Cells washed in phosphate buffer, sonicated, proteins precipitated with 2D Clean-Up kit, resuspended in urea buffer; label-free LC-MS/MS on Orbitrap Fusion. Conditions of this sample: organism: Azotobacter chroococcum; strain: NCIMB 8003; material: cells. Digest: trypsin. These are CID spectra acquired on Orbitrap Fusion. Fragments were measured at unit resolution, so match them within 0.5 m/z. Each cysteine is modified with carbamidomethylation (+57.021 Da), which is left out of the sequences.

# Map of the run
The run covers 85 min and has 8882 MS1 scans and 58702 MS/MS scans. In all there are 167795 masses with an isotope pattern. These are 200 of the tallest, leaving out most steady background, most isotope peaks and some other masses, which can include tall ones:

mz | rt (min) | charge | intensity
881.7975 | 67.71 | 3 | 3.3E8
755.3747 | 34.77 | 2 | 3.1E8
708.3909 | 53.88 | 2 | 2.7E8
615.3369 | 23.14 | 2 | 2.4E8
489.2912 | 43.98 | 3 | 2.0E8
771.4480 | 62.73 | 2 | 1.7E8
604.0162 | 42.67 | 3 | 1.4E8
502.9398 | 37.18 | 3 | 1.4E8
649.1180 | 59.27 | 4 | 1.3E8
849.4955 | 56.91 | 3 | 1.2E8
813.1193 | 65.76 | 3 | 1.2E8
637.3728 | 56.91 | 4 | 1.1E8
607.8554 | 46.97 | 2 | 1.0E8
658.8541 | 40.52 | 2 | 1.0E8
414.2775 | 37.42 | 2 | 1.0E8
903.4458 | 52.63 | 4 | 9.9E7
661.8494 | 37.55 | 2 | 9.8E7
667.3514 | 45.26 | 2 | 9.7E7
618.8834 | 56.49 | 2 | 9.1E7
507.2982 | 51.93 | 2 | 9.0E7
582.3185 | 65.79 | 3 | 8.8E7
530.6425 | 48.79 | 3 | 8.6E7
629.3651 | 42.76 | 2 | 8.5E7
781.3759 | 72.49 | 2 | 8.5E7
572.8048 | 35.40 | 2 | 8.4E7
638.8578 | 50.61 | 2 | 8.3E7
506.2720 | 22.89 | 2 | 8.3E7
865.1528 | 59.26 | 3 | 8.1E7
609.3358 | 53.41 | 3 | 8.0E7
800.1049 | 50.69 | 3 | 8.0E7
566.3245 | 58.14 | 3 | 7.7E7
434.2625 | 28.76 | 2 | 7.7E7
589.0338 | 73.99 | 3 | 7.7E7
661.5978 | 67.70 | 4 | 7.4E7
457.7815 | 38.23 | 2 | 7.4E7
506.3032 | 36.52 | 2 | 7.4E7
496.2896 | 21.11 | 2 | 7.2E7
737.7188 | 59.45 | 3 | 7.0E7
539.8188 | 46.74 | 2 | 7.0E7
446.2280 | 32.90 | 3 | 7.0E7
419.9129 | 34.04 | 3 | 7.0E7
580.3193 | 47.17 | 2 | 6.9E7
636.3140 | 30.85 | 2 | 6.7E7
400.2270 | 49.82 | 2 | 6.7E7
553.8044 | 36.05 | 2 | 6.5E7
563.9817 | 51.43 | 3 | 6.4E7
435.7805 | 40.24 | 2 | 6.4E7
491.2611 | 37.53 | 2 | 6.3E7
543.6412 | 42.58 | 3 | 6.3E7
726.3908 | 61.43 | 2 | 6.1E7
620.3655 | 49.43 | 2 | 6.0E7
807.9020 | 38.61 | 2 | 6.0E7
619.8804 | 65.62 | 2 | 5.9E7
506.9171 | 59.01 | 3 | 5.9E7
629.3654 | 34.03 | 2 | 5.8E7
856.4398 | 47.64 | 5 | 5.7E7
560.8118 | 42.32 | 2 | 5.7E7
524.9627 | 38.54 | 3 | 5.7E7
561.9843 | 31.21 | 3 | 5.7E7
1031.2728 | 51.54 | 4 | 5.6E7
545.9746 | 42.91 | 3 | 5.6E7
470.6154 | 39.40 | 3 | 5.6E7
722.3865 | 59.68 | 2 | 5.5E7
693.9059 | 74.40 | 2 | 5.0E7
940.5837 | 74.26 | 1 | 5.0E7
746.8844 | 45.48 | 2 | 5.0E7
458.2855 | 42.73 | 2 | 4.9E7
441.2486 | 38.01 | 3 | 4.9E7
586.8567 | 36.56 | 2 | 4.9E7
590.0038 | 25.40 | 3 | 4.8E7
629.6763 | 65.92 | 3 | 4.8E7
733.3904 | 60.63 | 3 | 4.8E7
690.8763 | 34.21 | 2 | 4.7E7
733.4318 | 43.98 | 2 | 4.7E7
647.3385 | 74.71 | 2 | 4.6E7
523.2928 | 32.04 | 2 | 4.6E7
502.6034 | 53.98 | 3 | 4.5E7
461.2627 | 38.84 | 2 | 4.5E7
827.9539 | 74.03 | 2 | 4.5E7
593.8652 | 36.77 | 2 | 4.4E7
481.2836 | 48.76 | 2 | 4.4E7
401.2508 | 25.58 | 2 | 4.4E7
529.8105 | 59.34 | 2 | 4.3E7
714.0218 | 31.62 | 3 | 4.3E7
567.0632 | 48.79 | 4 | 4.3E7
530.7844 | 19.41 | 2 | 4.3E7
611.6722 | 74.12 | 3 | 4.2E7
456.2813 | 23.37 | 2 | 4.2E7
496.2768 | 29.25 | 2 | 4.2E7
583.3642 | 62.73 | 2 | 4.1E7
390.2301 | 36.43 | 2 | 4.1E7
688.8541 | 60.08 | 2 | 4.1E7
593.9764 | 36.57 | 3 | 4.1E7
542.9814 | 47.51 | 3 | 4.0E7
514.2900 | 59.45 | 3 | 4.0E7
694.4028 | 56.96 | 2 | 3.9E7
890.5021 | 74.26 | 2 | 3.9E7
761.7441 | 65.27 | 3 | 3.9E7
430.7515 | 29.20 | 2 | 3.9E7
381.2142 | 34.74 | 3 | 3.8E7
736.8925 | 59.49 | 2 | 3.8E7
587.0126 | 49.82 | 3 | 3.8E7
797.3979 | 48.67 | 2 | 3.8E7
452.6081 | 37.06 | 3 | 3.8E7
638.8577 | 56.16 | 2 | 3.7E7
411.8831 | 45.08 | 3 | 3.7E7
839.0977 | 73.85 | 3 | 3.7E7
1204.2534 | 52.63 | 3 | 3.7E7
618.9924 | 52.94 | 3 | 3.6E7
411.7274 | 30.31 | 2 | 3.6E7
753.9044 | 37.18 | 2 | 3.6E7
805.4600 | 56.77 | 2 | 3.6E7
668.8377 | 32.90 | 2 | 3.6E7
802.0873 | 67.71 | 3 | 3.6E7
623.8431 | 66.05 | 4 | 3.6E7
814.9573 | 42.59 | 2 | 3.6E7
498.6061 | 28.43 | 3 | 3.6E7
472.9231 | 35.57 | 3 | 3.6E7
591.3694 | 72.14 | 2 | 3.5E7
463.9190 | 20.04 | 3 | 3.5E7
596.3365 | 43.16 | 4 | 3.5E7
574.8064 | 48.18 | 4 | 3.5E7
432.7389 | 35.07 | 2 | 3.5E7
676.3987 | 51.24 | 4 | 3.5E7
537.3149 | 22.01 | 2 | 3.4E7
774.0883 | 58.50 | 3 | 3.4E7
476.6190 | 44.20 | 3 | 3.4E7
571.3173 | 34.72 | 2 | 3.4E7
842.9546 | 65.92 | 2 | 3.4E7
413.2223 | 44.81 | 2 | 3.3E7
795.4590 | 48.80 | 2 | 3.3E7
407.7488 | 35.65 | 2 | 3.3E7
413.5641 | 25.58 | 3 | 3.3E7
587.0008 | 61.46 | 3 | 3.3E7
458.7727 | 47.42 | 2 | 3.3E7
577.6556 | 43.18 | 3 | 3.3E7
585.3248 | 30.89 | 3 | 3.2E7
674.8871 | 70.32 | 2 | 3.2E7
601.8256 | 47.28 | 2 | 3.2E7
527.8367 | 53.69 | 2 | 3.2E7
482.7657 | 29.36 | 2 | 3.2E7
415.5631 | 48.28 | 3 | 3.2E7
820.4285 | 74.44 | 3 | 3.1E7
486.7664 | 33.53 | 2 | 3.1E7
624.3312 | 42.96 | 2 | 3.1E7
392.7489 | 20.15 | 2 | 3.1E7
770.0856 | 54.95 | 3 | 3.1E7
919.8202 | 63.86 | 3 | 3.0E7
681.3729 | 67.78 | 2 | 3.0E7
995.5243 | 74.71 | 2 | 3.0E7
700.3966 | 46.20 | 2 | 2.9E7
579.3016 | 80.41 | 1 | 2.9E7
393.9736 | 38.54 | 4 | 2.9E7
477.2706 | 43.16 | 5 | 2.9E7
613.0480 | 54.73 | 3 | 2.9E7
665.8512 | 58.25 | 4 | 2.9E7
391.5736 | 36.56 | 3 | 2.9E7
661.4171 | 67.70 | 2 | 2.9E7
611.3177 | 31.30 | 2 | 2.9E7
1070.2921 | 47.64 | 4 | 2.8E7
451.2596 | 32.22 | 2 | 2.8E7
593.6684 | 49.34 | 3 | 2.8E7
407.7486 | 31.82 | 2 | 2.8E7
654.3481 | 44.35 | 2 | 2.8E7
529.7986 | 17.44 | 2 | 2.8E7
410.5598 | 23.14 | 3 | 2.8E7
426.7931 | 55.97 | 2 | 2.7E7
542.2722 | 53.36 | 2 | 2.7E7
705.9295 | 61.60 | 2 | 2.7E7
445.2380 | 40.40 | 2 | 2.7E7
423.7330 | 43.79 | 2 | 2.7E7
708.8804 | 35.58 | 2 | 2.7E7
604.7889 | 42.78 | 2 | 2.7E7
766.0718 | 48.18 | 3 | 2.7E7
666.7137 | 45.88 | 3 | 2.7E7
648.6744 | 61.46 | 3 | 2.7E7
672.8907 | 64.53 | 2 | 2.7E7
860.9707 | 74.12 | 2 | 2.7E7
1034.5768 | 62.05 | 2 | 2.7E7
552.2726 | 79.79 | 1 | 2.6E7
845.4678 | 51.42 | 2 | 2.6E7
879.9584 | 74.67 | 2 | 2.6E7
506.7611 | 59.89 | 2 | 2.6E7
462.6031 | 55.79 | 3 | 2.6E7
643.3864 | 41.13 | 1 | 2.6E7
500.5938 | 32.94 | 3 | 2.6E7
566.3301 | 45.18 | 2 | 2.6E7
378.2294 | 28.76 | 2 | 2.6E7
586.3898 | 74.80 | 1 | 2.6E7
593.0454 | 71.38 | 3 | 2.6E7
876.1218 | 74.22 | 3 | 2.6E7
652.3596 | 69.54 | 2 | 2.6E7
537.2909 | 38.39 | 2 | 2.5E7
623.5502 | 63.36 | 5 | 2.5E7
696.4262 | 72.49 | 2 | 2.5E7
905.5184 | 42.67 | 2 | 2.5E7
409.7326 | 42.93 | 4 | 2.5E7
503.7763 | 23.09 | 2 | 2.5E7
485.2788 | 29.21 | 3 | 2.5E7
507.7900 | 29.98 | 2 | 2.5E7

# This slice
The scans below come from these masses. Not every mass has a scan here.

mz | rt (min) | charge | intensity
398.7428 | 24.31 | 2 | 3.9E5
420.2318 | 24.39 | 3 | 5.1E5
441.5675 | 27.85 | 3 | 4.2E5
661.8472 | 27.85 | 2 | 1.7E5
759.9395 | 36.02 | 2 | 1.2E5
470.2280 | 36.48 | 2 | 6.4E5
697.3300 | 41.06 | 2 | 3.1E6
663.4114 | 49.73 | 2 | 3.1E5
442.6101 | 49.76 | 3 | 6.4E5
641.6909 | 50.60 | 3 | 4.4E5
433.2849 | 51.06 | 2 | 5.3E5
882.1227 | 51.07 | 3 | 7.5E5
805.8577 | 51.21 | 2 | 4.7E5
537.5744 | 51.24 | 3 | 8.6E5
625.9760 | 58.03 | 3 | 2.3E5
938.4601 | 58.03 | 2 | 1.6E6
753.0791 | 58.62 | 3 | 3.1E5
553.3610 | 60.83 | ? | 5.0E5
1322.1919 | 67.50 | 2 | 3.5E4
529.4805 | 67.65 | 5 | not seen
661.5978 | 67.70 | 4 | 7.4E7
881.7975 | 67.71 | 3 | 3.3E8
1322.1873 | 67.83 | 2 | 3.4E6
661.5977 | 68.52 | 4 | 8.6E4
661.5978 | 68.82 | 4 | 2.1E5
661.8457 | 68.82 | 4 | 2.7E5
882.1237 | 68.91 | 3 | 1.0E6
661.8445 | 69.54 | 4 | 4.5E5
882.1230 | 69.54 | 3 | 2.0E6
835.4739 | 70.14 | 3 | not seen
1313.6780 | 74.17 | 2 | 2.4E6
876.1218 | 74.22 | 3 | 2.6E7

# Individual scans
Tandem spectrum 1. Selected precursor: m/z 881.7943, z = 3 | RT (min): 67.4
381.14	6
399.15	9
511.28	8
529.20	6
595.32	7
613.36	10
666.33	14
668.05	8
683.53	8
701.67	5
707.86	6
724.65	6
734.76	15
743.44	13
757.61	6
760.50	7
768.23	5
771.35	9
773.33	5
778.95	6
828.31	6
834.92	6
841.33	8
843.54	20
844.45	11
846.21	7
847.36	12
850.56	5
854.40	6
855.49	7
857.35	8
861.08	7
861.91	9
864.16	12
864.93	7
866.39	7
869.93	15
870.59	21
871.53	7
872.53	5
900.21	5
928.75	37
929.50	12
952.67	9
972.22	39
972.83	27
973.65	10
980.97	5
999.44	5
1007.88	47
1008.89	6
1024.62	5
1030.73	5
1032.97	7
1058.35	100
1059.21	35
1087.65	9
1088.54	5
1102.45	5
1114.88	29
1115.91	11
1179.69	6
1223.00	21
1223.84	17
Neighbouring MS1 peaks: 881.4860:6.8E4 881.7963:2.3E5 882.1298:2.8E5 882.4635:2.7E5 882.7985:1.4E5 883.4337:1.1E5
Proposed sequence: QASEITASGIEAAANAAGQAAAQAASGKK
Confidence in the match: 90%
Explained peaks: 399.15 is b_4-NH3, 511.28 is b_5-H2O, 529.20 is b_5, 613.36 is b_6-NH3 or y_21-H2O 3+, 760.50 is y_8, 771.35 is b_8-NH3, 828.31 is b_9-NH3, 843.54 is y_19 2+, 900.21 is y_20 2+, 928.75 is y_21 2+, 972.22 is y_22 2+, 1007.88 is y_23 2+, 1030.73 is y_11, 1058.35 is y_24 2+, 1087.65 is y_12 or b_11, 1114.88 is y_25 2+, 1223.00 is y_27 2+

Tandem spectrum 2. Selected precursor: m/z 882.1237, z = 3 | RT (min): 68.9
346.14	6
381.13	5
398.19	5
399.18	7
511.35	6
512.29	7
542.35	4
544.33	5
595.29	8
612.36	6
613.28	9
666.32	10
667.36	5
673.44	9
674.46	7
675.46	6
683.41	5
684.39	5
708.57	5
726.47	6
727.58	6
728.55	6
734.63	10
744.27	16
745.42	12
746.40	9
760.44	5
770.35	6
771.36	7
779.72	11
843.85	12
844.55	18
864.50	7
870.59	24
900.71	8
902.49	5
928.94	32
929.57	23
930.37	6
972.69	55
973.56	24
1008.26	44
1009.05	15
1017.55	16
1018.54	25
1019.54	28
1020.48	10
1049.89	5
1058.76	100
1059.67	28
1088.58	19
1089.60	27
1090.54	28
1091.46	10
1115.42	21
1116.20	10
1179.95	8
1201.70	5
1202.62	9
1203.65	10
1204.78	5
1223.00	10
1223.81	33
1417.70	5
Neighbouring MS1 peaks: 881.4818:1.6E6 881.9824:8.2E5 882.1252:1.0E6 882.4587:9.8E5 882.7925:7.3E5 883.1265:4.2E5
Relative to scan 1, this peptide measures about 0.99 Da heavier. The peaks in common include that scan's y_8, y_19 2+, y_20 2+, y_21 2+, y_22 2+, y_23 2+, y_24 2+ and y_27 2+.
Proposed sequence: QASEITASGIEAAANAAGQ(deam)AAAQAASGKK
Confidence in the match: 50%
Close rivals: QASEITASGIEAAAN(deam)AAGQAAAQAASGKK [35%]
The doubt is over which residue is modified.
Explained peaks, taking the likeliest candidate: 398.19 is b_4-H2O, 399.18 is b_4-NH3, 511.35 is b_5-H2O, 512.29 is b_5-NH3, 612.36 is b_6-H2O, 613.28 is b_6-NH3, 683.41 is b_7-H2O, 684.39 is b_7-NH3, 708.57 is y_16 2+, 744.27 is y_17 2+, 760.44 is y_8, 771.36 is b_8-NH3, 779.72 is y_18 2+, 843.85 is y_19 2+, 900.71 is y_20 2+, 902.49 is y_10, 928.94 is y_21 2+, 972.69 is y_22 2+, 1008.26 is y_23 2+, 1058.76 is y_24 2+, 1088.58 is y_12, 1115.42 is y_25 2+, 1179.95 is y_26 2+, 1201.70 is a_13, 1223.00 is y_27 2+

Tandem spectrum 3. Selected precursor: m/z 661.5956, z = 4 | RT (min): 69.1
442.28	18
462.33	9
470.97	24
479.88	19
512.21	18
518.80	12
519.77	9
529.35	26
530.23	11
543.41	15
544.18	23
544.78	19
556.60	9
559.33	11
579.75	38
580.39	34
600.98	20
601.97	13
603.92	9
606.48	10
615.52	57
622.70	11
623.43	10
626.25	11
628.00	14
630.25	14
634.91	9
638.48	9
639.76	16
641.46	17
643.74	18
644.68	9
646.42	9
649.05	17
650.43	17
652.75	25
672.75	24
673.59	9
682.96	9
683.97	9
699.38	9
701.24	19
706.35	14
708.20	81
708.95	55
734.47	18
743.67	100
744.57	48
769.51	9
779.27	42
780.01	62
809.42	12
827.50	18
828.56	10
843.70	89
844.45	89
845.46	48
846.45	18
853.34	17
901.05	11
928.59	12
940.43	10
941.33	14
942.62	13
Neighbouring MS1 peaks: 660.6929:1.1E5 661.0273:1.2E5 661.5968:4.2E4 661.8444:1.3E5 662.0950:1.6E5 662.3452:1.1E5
Same neutral mass as scan 1, at another charge, but 2 min later. Shared peaks include that scan's b_5, y_19 2+ and y_21 2+.
Proposed sequence: QASEITASGIEAAANAAGQAAAQAASGKK
Confidence in the match: 90%
Explained peaks: 529.35 is b_5, 530.23 is b_5 isotope, 615.52 is y_14 2+, 630.25 is b_6, 708.20 is y_16 2+ or b_15 2+, 743.67 is y_17 2+ or b_16 2+, 779.27 is y_18 2+ or b_17 2+, 843.70 is y_19 2+, 928.59 is y_21 2+, 942.62 is b_21 2+

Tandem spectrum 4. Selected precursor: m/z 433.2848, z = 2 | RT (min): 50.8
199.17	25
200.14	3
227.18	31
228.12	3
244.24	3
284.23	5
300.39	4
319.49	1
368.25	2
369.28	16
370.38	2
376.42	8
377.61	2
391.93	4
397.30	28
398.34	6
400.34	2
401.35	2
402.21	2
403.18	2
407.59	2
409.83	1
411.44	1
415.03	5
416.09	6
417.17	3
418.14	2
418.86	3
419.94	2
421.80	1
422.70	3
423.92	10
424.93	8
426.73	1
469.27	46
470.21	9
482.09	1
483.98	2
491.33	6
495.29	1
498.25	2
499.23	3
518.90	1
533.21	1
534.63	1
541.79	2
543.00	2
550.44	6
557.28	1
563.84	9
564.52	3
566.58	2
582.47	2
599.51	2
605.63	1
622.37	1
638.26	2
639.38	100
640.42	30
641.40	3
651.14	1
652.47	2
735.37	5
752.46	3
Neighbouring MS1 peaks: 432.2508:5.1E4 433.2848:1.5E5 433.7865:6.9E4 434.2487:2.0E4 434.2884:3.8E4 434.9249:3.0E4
Proposed sequence: LLGLPQPK
Confidence in the match: 99%
Explained peaks: 199.17 is a_2, 227.18 is b_2, 244.24 is y_2, 284.23 is b_3, 369.28 is a_4, 397.30 is b_4, 398.34 is b_4 isotope, 469.27 is y_4, 470.21 is y_4 isotope, 582.47 is y_5, 639.38 is y_6, 640.42 is y_6 isotope, 735.37 is y_7-NH3, 752.46 is y_7

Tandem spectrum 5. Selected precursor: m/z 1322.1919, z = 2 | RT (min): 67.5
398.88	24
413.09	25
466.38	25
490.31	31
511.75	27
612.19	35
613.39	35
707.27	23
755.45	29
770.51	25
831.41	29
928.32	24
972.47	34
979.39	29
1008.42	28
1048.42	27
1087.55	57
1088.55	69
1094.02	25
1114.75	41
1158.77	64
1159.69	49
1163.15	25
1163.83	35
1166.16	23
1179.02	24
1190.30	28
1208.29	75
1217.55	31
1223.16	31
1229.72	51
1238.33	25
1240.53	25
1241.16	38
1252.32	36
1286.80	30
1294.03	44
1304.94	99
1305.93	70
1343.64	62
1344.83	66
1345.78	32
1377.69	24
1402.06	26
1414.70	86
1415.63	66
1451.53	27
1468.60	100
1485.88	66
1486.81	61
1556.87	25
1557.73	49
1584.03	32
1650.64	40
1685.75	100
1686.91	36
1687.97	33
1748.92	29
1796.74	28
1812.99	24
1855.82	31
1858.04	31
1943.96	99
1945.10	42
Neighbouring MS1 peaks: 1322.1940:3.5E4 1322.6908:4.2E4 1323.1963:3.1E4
Proposed sequence: QASEITASGIEAAANAAGQAAAQAASGKK
Confidence in the match: 99%
Explained peaks: 490.31 is y_5, 612.19 is b_6-H2O, 770.51 is b_8-H2O, 831.41 is y_9, 972.47 is y_22 2+, 1087.55 is y_12 or b_11, 1114.75 is y_25 2+, 1158.77 is y_13 or b_12, 1179.02 is y_26 2+, 1229.72 is y_14 or b_13, 1343.64 is y_15, 1414.70 is y_16 or b_15, 1485.88 is y_17, 1486.81 is y_17 isotope, 1556.87 is y_18 or b_17, 1685.75 is y_19, 1686.91 is y_19 isotope, 1812.99 is b_20, 1855.82 is y_21

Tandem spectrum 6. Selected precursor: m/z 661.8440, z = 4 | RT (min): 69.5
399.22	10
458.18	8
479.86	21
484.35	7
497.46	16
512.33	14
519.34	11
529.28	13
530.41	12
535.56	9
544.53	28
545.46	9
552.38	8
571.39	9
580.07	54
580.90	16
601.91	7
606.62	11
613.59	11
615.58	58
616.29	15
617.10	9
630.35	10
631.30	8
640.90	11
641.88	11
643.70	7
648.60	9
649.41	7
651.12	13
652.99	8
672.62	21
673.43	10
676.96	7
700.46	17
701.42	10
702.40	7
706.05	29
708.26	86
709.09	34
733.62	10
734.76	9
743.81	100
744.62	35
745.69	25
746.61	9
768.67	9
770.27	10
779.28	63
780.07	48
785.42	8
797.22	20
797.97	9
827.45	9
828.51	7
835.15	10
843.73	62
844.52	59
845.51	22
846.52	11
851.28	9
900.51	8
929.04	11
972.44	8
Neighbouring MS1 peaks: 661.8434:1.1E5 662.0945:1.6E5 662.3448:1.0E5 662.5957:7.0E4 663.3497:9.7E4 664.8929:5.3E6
Relative to scan 1, this peptide measures about 0.99 Da heavier. Recurring here: that scan's b_5, y_19 2+, y_20 2+, y_21 2+ and y_22 2+.
Proposed sequence: QASEITASGIEAAAN(deam)AAGQAAAQAASGKK
Confidence in the match: 55%
Close rivals: QASEITASGIEAAANAAGQAAAQ(deam)AASGKK [20%]; QASEITASGIEAAANAAGQ(deam)AAAQAASGKK [15%]
The doubt is over which residue is modified.
Explained peaks, taking the likeliest candidate: 529.28 is b_5, 580.07 is y_13 2+ or b_12 2+, 615.58 is y_14 2+, 630.35 is b_6, 651.12 is b_14 2+, 708.26 is b_15 2+ or y_16 2+, 743.81 is b_16 2+ or y_17 2+, 779.28 is b_17 2+ or y_18 2+, 827.45 is b_9-H2O, 843.73 is y_19 2+, 900.51 is y_20 2+, 929.04 is y_21 2+, 972.44 is y_22 2+

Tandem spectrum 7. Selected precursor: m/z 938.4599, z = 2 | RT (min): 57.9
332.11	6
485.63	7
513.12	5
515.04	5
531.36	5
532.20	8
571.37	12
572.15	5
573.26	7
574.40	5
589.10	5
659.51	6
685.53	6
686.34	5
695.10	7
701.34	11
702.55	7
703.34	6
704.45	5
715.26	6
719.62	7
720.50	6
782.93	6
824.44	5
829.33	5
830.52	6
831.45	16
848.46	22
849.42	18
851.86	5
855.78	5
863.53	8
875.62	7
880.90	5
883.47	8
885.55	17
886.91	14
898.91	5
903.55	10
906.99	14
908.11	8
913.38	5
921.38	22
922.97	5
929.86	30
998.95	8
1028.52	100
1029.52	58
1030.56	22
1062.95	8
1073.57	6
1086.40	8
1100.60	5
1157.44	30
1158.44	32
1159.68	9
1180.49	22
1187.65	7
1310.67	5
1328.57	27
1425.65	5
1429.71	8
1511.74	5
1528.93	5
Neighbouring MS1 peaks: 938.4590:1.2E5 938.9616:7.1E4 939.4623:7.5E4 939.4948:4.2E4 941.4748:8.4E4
Proposed sequence: QGYVTGLEPGTSFSYNR
Confidence in the match: 90%
Explained peaks: 332.11 is b_3-NH3, 531.36 is b_5-H2O, 532.20 is b_5-NH3, 701.34 is b_7-H2O, 830.52 is b_8-H2O, 831.45 is b_8-NH3, 848.46 is b_8, 913.38 is y_8-H2O, 929.86 is precursor-H2O 2+, 1028.52 is y_9, 1029.52 is y_9 isotope, 1086.40 is b_11-NH3, 1157.44 is y_10, 1310.67 is y_12-NH3

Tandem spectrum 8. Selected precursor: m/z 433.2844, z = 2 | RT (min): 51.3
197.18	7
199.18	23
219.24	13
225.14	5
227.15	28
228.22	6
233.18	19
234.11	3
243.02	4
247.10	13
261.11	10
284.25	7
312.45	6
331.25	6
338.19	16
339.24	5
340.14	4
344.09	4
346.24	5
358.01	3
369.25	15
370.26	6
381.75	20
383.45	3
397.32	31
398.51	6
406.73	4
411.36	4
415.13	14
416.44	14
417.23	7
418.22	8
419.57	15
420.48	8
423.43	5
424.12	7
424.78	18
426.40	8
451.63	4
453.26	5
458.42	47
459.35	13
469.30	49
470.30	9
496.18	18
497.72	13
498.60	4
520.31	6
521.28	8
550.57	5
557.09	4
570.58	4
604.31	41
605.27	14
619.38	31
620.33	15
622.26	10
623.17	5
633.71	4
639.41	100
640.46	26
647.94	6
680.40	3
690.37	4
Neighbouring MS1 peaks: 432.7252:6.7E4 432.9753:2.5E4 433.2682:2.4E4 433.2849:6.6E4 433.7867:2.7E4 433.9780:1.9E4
The same precursor as scan 4. The peaks in common include scan 4's b_2, b_3, b_4, y_4 and y_6.
Proposed sequence: LLGLPQPK
Confidence in the match: 90%
Explained peaks: 199.18 is a_2, 227.15 is b_2, 284.25 is b_3, 397.32 is b_4, 398.51 is b_4 isotope, 469.30 is y_4, 470.30 is y_4 isotope, 604.31 is b_6-H2O, 605.27 is b_6-H2O isotope, 622.26 is b_6 or y_6-NH3, 639.41 is y_6, 640.46 is y_6 isotope

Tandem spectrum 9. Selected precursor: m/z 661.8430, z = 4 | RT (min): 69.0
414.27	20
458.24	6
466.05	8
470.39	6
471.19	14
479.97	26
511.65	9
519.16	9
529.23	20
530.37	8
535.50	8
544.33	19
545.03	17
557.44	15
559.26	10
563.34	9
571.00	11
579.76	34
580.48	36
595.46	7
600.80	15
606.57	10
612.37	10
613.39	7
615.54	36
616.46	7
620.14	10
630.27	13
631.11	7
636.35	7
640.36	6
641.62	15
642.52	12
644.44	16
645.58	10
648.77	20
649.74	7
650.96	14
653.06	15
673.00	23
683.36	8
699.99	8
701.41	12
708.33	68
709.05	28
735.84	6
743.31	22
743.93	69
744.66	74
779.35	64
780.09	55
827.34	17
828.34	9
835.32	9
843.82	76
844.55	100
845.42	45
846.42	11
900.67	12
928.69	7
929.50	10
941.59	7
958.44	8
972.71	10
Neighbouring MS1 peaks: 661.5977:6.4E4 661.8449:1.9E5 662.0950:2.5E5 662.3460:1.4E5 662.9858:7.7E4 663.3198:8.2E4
Proposed sequence: QASEITASGIEAAANAAGQAAAQ(deam)AASGKK
Confidence in the match: 35%
Close rivals: QASEITASGIEAAANAAGQ(deam)AAAQAASGKK [30%]; QASEITASGIEAAAN(deam)AAGQAAAQAASGKK [10%]
The doubt is over which residue is modified.
Explained peaks, taking the likeliest candidate: 529.23 is b_5, 530.37 is b_5 isotope, 544.33 is y_6-NH3 or b_11 2+, 580.48 is y_13 2+, 612.37 is b_6-H2O, 615.54 is y_14 2+ or b_13 2+, 630.27 is b_6, 650.96 is b_14 2+, 673.00 is y_15 2+, 683.36 is b_7-H2O, 701.41 is b_7, 708.33 is y_16 2+ or b_15 2+, 743.31 is b_16 2+ or y_8-H2O, 779.35 is y_18 2+ or b_17 2+, 827.34 is b_9-H2O, 828.34 is b_9-H2O isotope, 843.82 is y_19 2+, 900.67 is y_20 2+, 941.59 is b_10-NH3, 958.44 is b_10, 972.71 is y_22 2+

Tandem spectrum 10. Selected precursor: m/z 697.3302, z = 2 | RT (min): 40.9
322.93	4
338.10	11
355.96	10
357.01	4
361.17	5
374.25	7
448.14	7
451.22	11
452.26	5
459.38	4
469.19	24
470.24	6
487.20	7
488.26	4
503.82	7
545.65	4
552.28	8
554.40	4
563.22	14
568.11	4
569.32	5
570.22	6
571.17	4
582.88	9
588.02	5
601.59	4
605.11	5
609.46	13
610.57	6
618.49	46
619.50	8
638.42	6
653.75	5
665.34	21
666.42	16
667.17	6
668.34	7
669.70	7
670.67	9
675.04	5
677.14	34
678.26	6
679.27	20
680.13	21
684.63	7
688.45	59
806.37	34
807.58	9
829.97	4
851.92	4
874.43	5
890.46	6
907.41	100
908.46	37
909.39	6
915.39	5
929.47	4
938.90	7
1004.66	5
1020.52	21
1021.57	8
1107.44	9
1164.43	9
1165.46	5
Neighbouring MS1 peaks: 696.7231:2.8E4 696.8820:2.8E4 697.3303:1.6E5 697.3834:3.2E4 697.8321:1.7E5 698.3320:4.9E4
Proposed sequence: SAAGSITENDSWR
Confidence in the match: 99%
Explained peaks: 355.96 is b_5-H2O, 361.17 is y_2, 374.25 is b_5, 448.14 is y_3, 469.19 is b_6-H2O, 470.24 is b_6-H2O isotope, 487.20 is b_6, 563.22 is y_4, 570.22 is b_7-H2O, 582.88 is y_10 2+, 609.46 is y_11-H2O 2+, 618.49 is y_11 2+, 677.14 is y_5, 678.26 is y_5 isotope, 688.45 is precursor-H2O 2+, 806.37 is y_6, 907.41 is y_7, 908.46 is y_7 isotope, 929.47 is b_10-NH3, 1020.52 is y_8, 1021.57 is y_8 isotope, 1107.44 is y_9, 1164.43 is y_10, 1165.46 is y_10 isotope

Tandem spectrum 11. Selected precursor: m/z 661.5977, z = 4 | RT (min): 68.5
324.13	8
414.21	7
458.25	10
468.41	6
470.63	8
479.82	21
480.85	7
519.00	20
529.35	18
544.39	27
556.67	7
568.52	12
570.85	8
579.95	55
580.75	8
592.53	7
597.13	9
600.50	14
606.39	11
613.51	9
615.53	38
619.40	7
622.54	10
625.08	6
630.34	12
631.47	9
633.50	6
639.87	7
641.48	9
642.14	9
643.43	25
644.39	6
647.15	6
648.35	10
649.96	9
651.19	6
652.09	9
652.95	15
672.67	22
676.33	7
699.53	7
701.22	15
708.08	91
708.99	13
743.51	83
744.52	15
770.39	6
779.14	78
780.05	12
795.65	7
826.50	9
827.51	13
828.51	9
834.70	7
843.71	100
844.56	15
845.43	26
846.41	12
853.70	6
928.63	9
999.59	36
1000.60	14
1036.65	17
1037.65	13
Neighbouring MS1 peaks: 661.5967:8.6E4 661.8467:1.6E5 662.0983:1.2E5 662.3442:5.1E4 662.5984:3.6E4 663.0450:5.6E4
Same neutral mass as scan 1, at another charge. Recurring here: that scan's b_5, y_19 2+ and y_21 2+.
Proposed sequence: QASEITASGIEAAANAAGQAAAQAASGKK
Confidence in the match: 90%
Explained peaks: 529.35 is b_5, 579.95 is y_13 2+ or b_12 2+, 600.50 is y_20 3+, 615.53 is y_14 2+, 630.34 is b_6, 672.67 is y_15 2+, 701.22 is b_7, 708.08 is y_16 2+ or b_15 2+, 743.51 is y_17 2+ or b_16 2+, 779.14 is y_18 2+ or b_17 2+, 827.51 is b_9-H2O, 828.51 is b_9-H2O isotope, 843.71 is y_19 2+, 845.43 is b_9, 846.41 is b_9 isotope, 928.63 is y_21 2+

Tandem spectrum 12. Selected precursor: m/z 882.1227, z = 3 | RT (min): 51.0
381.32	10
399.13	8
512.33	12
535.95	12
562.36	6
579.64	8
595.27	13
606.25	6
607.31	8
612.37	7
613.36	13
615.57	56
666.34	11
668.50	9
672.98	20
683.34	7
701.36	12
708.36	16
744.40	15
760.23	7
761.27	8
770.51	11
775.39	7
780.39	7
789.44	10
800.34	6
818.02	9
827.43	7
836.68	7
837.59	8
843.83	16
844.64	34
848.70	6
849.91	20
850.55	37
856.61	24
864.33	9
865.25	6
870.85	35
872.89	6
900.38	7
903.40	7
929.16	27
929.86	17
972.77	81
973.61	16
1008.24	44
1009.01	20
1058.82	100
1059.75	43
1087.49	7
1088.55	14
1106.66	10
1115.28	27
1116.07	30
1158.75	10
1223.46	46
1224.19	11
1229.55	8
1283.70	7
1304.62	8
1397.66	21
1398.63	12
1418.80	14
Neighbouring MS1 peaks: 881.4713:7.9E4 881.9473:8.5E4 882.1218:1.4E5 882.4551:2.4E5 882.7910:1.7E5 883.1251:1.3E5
Compared with scan 11, this peptide measures about 0.98 Da heavier. Recurring here: scan 11's b_7, y_15 2+ and y_19 2+.
Proposed sequence: QASEITASGIEAAANAAGQAAAQ(deam)AASGKK
Confidence in the match: 55%
Explained peaks: 381.32 is y_8 2+, 399.13 is b_4-NH3, 512.33 is b_5-NH3, 612.37 is b_6-H2O, 613.36 is b_6-NH3, 615.57 is y_14 2+ or b_13 2+, 672.98 is y_15 2+, 683.34 is b_7-H2O, 701.36 is b_7, 761.27 is y_8, 827.43 is b_9-H2O, 843.83 is y_19 2+, 900.38 is y_20 2+, 903.40 is y_10, 929.16 is y_21 2+, 972.77 is y_22 2+, 1008.24 is y_23 2+, 1058.82 is y_24 2+, 1087.49 is b_11, 1088.55 is y_12, 1115.28 is y_25 2+, 1158.75 is b_12, 1223.46 is y_27 2+, 1229.55 is b_13, 1283.70 is b_14-NH3, 1397.66 is y_16-H2O or b_15-NH3

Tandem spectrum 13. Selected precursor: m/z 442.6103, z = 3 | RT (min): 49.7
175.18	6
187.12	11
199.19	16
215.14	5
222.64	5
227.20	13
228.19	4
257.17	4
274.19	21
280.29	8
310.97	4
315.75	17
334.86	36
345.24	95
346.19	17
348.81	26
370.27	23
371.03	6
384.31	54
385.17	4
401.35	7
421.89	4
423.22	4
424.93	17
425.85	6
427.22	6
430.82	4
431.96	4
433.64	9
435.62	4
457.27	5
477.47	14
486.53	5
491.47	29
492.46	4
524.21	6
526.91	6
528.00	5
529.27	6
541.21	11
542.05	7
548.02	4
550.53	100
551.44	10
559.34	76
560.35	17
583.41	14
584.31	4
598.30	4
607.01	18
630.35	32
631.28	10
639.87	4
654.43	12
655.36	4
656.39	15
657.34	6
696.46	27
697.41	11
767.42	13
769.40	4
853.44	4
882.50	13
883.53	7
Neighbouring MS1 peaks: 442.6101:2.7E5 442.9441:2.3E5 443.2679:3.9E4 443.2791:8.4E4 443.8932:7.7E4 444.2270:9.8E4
Proposed sequence: LLKPMIADVAVR
Confidence in the match: 99%
Explained peaks: 175.18 is y_1, 199.19 is a_2, 222.64 is y_4 2+, 227.20 is b_2, 257.17 is y_2-NH3, 274.19 is y_2, 315.75 is y_6 2+, 345.24 is y_3, 348.81 is b_6 2+, 384.31 is b_7 2+, 477.47 is y_9-H2O 2+, 491.47 is b_9 2+, 526.91 is b_10 2+, 550.53 is y_10 2+, 559.34 is y_5, 560.35 is y_5 isotope, 583.41 is b_5, 584.31 is b_5 isotope, 607.01 is y_11 2+, 630.35 is y_6, 631.28 is y_6 isotope, 696.46 is b_6, 697.41 is b_6 isotope, 767.42 is b_7, 882.50 is b_8, 883.53 is b_8 isotope

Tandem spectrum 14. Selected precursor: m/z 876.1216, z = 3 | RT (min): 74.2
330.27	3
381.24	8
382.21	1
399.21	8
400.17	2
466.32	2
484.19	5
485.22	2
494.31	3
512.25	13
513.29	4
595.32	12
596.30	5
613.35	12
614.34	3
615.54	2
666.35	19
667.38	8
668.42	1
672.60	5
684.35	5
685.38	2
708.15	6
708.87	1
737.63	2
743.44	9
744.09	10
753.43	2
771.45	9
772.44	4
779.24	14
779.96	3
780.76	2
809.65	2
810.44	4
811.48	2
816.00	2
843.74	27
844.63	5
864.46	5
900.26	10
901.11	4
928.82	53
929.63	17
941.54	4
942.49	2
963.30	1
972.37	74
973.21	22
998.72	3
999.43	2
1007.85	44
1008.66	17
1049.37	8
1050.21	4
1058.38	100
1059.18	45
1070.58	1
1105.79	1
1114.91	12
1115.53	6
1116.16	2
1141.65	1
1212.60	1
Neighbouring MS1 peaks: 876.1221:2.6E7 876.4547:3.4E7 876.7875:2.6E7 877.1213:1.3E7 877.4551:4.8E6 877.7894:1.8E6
Compared with scan 3, the neutral mass is about 17.01 Da lighter. Shared peaks include scan 3's y_19 2+ and y_21 2+. Shifted by that mass: that scan's b_5 to 512.25, b_6 to 613.35.
Proposed sequence: (pyro)-QASEITASGIEAAANAAGQAAAQAASGKK
Confidence in the match: 90%
Explained peaks: 399.21 is b_4, 400.17 is b_4 isotope, 494.31 is b_5-H2O, 512.25 is b_5, 513.29 is b_5 isotope, 595.32 is b_6-H2O, 613.35 is b_6, 614.34 is b_6 isotope, 666.35 is b_7-H2O or y_23-H2O 3+, 684.35 is b_7, 685.38 is b_7 isotope, 708.15 is y_16 2+, 753.43 is b_8-H2O, 771.45 is b_8, 772.44 is b_8 isotope, 779.24 is y_18 2+, 810.44 is b_9-H2O, 811.48 is b_9-H2O isotope, 843.74 is y_19 2+, 900.26 is y_20 2+, 928.82 is y_21 2+, 941.54 is b_10, 942.49 is b_10 isotope, 972.37 is y_22 2+, 998.72 is y_23-H2O 2+, 1007.85 is y_23 2+, 1058.38 is y_24 2+, 1114.91 is y_25 2+

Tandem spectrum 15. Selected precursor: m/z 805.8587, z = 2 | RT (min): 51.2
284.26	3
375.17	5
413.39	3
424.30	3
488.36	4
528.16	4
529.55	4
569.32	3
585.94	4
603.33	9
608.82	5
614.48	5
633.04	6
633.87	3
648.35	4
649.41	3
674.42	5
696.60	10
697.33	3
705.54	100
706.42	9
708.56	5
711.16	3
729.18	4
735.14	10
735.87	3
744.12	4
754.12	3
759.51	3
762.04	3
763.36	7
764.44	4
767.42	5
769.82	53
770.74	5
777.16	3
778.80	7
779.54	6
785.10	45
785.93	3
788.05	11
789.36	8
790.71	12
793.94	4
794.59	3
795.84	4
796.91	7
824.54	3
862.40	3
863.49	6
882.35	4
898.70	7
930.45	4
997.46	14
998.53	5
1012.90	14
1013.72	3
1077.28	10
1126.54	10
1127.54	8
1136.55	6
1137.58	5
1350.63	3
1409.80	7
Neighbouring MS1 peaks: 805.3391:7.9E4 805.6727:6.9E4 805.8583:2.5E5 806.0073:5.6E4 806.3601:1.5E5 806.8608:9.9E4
Proposed sequence: SNPWEDFSSHYNK
Confidence in the match: 99%
Explained peaks: 424.30 is y_3, 614.48 is b_5, 648.35 is y_5, 696.60 is y_11-H2O 2+, 705.54 is y_11 2+, 711.16 is b_6-H2O, 729.18 is b_6, 735.14 is y_6, 796.91 is precursor-H2O 2+, 882.35 is y_7, 997.46 is y_8, 998.53 is y_8 isotope, 1126.54 is y_9, 1127.54 is y_9 isotope, 1350.63 is b_11, 1409.80 is y_11

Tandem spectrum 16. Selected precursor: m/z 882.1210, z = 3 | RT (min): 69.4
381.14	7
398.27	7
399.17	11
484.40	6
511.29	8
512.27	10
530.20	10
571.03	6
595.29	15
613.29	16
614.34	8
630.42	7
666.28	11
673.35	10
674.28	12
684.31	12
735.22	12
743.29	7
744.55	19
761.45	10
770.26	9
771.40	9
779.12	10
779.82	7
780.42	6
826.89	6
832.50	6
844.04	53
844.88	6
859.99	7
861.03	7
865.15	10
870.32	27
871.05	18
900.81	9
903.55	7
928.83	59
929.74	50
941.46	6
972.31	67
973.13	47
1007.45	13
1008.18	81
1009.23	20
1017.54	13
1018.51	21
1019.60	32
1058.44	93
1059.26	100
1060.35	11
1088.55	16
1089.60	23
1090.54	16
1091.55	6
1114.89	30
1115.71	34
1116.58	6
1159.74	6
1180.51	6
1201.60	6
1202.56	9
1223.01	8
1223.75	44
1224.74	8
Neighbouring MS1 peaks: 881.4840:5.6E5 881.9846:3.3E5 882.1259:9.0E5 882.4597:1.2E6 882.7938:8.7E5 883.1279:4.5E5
Compared with scan 11, the neutral mass is about 0.98 Da heavier. Shared peaks include that scan's b_6, y_19 2+ and y_21 2+.
Proposed sequence: QASEITASGIEAAANAAGQAAAQ(deam)AASGKK
Confidence in the match: 85%
Explained peaks: 381.14 is y_8 2+, 398.27 is b_4-H2O, 399.17 is b_4-NH3, 511.29 is b_5-H2O, 512.27 is b_5-NH3, 613.29 is b_6-NH3, 614.34 is b_6-NH3 isotope, 630.42 is b_6, 684.31 is b_7-NH3, 761.45 is y_8, 771.40 is b_8-NH3, 779.12 is b_17 2+, 832.50 is y_9, 844.04 is y_19 2+, 900.81 is y_20 2+, 903.55 is y_10, 928.83 is y_21 2+, 941.46 is b_10-NH3, 972.31 is y_22 2+, 1008.18 is y_23 2+, 1058.44 is y_24 2+, 1088.55 is y_12, 1114.89 is y_25 2+, 1159.74 is y_13, 1201.60 is a_13, 1223.01 is y_27 2+

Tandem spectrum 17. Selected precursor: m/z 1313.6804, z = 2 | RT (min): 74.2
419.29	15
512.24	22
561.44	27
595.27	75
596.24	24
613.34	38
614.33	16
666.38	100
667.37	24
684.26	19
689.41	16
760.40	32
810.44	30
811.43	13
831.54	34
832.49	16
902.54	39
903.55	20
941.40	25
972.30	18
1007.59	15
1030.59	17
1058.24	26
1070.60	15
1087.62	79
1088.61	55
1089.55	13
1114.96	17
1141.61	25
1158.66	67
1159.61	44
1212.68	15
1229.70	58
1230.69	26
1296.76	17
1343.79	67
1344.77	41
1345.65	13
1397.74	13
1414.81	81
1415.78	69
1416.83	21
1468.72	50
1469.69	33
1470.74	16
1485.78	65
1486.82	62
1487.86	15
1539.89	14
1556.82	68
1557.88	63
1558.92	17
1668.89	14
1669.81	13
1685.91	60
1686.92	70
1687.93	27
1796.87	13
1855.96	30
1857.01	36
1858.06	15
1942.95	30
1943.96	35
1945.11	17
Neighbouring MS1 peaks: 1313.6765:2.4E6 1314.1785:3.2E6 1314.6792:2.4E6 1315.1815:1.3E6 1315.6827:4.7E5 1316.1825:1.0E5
Same neutral mass as scan 14, at another charge and at about the same time. The peaks in common include that scan's b_5, b_6, b_7, b_10, y_22 2+, y_23 2+, y_24 2+ and y_25 2+.
Proposed sequence: (pyro)-QASEITASGIEAAANAAGQAAAQAASGKK
Confidence in the match: 99%
Explained peaks: 419.29 is y_4, 512.24 is b_5, 561.44 is y_6, 595.27 is b_6-H2O, 613.34 is b_6, 614.33 is b_6 isotope, 666.38 is b_7-H2O, 684.26 is b_7, 689.41 is y_7, 760.40 is y_8, 810.44 is b_9-H2O, 831.54 is y_9, 832.49 is y_9 isotope, 902.54 is y_10, 903.55 is y_10 isotope, 941.40 is b_10, 972.30 is y_22 2+, 1007.59 is y_23 2+, 1030.59 is y_11, 1058.24 is y_24 2+, 1070.60 is b_11 or y_12-NH3, 1087.62 is y_12, 1088.61 is y_12 isotope, 1114.96 is y_25 2+, 1141.61 is b_12, 1158.66 is y_13, 1159.61 is y_13 isotope, 1212.68 is b_13 or y_14-NH3, 1229.70 is y_14, 1230.69 is y_14 isotope, 1343.79 is y_15, 1344.77 is y_15 isotope, 1397.74 is b_15 or y_16-NH3, 1414.81 is y_16, 1415.78 is y_16 isotope, 1468.72 is b_16, 1469.69 is b_16 isotope, 1485.78 is y_17, 1486.82 is y_17 isotope, 1539.89 is b_17 or y_18-NH3, 1556.82 is y_18, 1557.88 is y_18 isotope, 1668.89 is y_19-NH3, 1669.81 is y_19-NH3 isotope, 1685.91 is y_19, 1686.92 is y_19 isotope, 1855.96 is y_21, 1857.01 is y_21 isotope, 1942.95 is y_22, 1943.96 is y_22 isotope

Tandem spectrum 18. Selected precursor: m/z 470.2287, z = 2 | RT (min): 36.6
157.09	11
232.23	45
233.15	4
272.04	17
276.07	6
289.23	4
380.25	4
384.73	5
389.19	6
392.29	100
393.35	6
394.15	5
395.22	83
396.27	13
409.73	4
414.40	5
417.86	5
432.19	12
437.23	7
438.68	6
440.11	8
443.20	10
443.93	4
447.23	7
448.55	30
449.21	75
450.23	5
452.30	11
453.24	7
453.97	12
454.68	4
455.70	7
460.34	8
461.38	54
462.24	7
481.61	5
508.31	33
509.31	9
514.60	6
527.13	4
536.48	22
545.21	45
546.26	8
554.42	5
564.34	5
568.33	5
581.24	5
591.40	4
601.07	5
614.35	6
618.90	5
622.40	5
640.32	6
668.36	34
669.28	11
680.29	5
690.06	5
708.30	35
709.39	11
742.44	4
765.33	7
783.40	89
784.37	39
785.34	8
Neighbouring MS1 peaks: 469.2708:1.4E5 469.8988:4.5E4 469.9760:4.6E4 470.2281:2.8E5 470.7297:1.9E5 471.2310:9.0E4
Proposed sequence: GVDCLYGR
Confidence in the match: 99%
Explained peaks: 157.09 is b_2, 232.23 is y_2, 272.04 is b_3, 392.29 is y_6 2+, 395.22 is y_3, 396.27 is y_3 isotope, 432.19 is b_4, 461.38 is precursor-H2O 2+, 508.31 is y_4, 509.31 is y_4 isotope, 545.21 is b_5, 546.26 is b_5 isotope, 668.36 is y_5, 669.28 is y_5 isotope, 680.29 is a_6, 708.30 is b_6, 709.39 is b_6 isotope, 783.40 is y_6, 784.37 is y_6 isotope

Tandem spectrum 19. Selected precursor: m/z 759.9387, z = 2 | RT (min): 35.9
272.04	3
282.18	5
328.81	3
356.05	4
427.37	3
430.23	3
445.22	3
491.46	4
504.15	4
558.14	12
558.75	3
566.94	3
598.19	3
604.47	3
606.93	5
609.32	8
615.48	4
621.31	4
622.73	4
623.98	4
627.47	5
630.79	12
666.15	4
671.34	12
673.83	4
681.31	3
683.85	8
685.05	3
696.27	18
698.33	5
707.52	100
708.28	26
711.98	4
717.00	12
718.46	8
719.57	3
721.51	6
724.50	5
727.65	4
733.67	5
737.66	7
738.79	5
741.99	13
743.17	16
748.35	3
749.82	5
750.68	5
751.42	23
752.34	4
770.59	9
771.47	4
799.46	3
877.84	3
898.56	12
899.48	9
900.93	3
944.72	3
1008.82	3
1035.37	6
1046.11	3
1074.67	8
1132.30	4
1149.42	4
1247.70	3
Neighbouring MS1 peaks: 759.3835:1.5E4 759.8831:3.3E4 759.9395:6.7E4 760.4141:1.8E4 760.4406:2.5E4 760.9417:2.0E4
Proposed sequence: GALQNHQVLIQAAR
Confidence in the match: 99%
Explained peaks: 445.22 is y_4, 558.14 is y_5, 621.31 is b_6, 671.34 is y_6, 696.27 is y_12 2+, 770.59 is y_7, 771.47 is y_7 isotope, 898.56 is y_8, 899.48 is y_8 isotope, 1074.67 is b_10

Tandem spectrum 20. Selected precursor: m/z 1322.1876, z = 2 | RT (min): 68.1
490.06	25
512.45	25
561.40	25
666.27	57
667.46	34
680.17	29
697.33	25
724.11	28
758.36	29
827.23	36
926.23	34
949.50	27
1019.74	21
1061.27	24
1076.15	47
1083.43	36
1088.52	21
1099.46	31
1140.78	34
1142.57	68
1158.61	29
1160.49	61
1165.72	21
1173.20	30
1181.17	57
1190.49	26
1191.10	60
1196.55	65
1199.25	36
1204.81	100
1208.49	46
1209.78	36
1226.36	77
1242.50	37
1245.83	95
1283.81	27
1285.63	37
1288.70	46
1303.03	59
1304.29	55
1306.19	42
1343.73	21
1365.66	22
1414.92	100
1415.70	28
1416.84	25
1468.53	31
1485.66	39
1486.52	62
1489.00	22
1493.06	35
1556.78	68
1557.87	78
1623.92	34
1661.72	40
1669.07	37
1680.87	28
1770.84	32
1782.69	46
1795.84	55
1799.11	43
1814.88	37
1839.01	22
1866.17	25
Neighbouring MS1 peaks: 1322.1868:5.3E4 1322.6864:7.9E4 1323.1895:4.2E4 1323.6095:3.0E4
Compared with scan 17, this peptide measures about 17.01 Da heavier. Recurring here: scan 17's y_6, y_15 and y_16.
Proposed sequence: QASEITASGIEAAANAAGQAAAQAASGKK
Confidence in the match: 90%
Explained peaks: 490.06 is y_5, 512.45 is b_5-NH3, 561.40 is y_6, 1158.61 is b_12 or y_13, 1283.81 is b_14-NH3, 1343.73 is y_15, 1414.92 is y_16, 1485.66 is y_17 or b_16, 1556.78 is y_18 or b_17, 1799.11 is y_20, 1839.01 is y_21-NH3

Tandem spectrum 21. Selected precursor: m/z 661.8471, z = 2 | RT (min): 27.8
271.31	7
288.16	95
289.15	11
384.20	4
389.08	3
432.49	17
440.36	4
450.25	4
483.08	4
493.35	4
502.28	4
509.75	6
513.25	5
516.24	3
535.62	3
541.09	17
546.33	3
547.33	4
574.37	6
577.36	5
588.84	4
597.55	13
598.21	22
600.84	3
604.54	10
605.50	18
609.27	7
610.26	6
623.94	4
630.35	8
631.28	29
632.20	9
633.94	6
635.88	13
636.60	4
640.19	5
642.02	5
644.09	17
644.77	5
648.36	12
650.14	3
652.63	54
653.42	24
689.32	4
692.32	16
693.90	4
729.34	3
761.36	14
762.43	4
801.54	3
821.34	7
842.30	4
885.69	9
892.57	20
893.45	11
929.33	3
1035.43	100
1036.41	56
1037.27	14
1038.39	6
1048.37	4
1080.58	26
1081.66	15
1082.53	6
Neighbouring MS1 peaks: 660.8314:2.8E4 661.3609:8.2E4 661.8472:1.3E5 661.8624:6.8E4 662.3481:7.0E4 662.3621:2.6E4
Proposed sequence: KRYEDEVDLR
Confidence in the match: 85%
Explained peaks: 288.16 is y_2, 502.28 is y_4, 577.36 is b_4, 598.21 is y_9 2+, 631.28 is y_5, 632.20 is y_5 isotope, 652.63 is precursor-H2O 2+, 692.32 is b_5, 729.34 is y_6-NH3, 821.34 is b_6, 1035.43 is b_8, 1036.41 is b_8 isotope

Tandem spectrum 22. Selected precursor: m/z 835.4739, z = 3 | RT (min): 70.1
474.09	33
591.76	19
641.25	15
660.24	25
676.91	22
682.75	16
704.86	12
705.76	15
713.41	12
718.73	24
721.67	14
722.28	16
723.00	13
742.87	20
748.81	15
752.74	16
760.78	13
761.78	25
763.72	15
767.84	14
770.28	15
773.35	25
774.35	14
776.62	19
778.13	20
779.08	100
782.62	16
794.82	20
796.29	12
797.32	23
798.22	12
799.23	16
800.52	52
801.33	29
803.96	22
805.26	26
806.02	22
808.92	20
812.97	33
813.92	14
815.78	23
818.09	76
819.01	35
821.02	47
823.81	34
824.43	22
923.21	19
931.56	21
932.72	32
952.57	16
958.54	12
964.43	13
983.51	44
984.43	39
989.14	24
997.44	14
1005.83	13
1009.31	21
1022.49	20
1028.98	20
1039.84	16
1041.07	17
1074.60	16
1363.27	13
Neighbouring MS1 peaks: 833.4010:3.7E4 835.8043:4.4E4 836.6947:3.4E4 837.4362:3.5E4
Proposed sequence: AVPGAADVKLEQATGLPLLSVSPDR
Confidence in the match: 40%
Explained peaks: 474.09 is y_4, 660.24 is y_6, 704.86 is b_15 2+, 773.35 is y_7, 774.35 is y_7 isotope, 779.08 is y_23 3+, 923.21 is b_19 2+, 983.51 is y_9

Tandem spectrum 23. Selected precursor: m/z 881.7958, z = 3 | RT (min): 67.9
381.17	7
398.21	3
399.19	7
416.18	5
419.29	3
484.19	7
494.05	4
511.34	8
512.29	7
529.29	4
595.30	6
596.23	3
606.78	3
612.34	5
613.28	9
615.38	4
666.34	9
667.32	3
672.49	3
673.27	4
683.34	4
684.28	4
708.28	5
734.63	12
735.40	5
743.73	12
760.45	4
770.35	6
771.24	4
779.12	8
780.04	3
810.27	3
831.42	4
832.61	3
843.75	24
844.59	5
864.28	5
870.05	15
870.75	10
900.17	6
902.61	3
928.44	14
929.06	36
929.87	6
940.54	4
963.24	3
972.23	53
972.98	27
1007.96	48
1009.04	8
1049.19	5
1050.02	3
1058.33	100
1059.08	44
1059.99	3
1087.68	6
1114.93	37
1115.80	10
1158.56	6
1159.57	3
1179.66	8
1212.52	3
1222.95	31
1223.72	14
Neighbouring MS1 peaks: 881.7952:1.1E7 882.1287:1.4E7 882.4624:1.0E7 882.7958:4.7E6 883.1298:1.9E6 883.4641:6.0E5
The same neutral mass as scan 5, in a different charge state and at about the same time. Recurring here: scan 5's y_9, y_22 2+ and y_25 2+.
Proposed sequence: QASEITASGIEAAANAAGQAAAQAASGKK
Confidence in the match: 99%
Explained peaks: 398.21 is b_4-H2O, 399.19 is b_4-NH3, 416.18 is b_4, 419.29 is y_4, 511.34 is b_5-H2O, 529.29 is b_5, 612.34 is b_6-H2O, 613.28 is b_6-NH3, 683.34 is b_7-H2O, 684.28 is b_7-NH3, 734.63 is b_16-H2O 2+ or y_17-H2O 2+, 760.45 is y_8, 779.12 is y_18 2+ or b_17 2+, 831.42 is y_9, 832.61 is y_9 isotope, 843.75 is y_19 2+, 900.17 is y_20 2+, 902.61 is y_10, 928.44 is y_21 2+, 940.54 is b_10-H2O, 972.23 is y_22 2+, 1007.96 is y_23 2+, 1058.33 is y_24 2+, 1114.93 is y_25 2+, 1222.95 is y_27 2+

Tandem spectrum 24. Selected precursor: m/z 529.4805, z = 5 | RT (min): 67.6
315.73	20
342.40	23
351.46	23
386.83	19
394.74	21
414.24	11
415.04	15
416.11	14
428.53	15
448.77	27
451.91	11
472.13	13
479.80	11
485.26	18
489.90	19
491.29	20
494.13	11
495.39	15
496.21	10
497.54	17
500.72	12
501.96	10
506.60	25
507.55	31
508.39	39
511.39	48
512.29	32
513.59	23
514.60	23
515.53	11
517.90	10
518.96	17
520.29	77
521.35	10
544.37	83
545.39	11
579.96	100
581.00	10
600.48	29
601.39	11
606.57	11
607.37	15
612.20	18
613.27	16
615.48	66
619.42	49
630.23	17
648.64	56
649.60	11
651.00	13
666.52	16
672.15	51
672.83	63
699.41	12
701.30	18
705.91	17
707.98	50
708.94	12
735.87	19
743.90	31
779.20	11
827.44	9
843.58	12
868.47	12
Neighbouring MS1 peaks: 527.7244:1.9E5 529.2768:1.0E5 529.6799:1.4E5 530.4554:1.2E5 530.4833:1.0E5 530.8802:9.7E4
The same neutral mass as scan 11, in a different charge state. Recurring here: scan 11's b_6, b_7, y_14 2+, y_15 2+ and y_19 2+.
Proposed sequence: QASEITASGIEAAANAAGQAAAQAASGKK
Confidence in the match: 99%
Explained peaks: 579.96 is y_13 2+ or b_12 2+, 615.48 is y_14 2+, 619.42 is y_21 3+, 630.23 is b_6, 648.64 is y_22 3+, 651.00 is b_14 2+, 672.83 is y_15 2+, 701.30 is b_7, 707.98 is y_16 2+ or b_15 2+, 779.20 is y_18 2+ or b_17 2+, 827.44 is b_9-H2O, 843.58 is y_19 2+

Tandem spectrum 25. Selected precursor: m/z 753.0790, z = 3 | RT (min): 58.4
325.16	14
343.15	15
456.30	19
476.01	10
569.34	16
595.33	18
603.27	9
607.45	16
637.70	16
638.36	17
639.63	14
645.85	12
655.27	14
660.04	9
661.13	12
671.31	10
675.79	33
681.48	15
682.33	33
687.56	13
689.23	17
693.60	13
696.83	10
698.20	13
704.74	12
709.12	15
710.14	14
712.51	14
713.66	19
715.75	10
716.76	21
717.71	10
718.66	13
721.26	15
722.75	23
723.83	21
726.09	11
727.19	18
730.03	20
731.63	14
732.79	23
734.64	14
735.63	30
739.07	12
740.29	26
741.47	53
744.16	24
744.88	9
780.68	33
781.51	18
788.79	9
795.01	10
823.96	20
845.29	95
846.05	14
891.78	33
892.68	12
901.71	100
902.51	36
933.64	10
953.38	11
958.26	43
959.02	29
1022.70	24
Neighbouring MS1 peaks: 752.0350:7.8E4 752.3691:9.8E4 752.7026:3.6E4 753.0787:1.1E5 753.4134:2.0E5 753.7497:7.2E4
Proposed sequence: LTQILEDAVQEHQPPLVNGR
Confidence in the match: 90%
Explained peaks: 325.16 is b_3-H2O, 343.15 is b_3, 456.30 is b_4, 569.34 is b_5, 655.27 is y_6, 687.56 is y_12 2+, 780.68 is y_14 2+, 845.29 is y_15 2+, 901.71 is y_16 2+, 958.26 is y_17 2+

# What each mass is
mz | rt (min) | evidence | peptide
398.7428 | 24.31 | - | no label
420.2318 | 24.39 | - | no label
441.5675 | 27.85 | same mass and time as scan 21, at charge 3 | KRYEDEVDLR
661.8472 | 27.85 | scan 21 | KRYEDEVDLR
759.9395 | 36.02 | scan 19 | GALQNHQVLIQAAR
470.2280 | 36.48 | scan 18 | GVDCLYGR
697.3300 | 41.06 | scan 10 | SAAGSITENDSWR
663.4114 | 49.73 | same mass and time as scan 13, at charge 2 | LLKPMIADVAVR
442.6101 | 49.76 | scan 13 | LLKPMIADVAVR
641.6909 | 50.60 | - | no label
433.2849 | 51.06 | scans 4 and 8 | LLGLPQPK
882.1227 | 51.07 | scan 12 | QASEITASGIEAAANAAGQAAAQ(deam)AASGKK (uncertain)
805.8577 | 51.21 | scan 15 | SNPWEDFSSHYNK
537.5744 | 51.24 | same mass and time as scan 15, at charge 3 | SNPWEDFSSHYNK
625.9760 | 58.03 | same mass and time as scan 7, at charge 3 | QGYVTGLEPGTSFSYNR
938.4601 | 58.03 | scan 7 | QGYVTGLEPGTSFSYNR
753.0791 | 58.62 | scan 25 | LTQILEDAVQEHQPPLVNGR
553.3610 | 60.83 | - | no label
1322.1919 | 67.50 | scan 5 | QASEITASGIEAAANAAGQAAAQAASGKK
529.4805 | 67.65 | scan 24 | QASEITASGIEAAANAAGQAAAQAASGKK
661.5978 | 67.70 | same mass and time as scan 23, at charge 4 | QASEITASGIEAAANAAGQAAAQAASGKK
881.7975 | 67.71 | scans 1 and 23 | QASEITASGIEAAANAAGQAAAQAASGKK
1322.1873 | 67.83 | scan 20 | QASEITASGIEAAANAAGQAAAQAASGKK
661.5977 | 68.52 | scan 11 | QASEITASGIEAAANAAGQAAAQAASGKK
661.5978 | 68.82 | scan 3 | QASEITASGIEAAANAAGQAAAQAASGKK
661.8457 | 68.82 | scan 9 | QASEITASGIEAAANAAGQAAAQ(deam)AASGKK (only a guess)
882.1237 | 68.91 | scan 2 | QASEITASGIEAAANAAGQ(deam)AAAQAASGKK (site uncertain)
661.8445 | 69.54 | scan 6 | QASEITASGIEAAAN(deam)AAGQAAAQAASGKK (site uncertain)
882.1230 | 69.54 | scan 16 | QASEITASGIEAAANAAGQAAAQ(deam)AASGKK
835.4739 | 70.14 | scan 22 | AVPGAADVKLEQATGLPLLSVSPDR (only a guess)
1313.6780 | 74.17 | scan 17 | (pyro)-QASEITASGIEAAANAAGQAAAQAASGKK
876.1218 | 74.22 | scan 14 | (pyro)-QASEITASGIEAAANAAGQAAAQAASGKK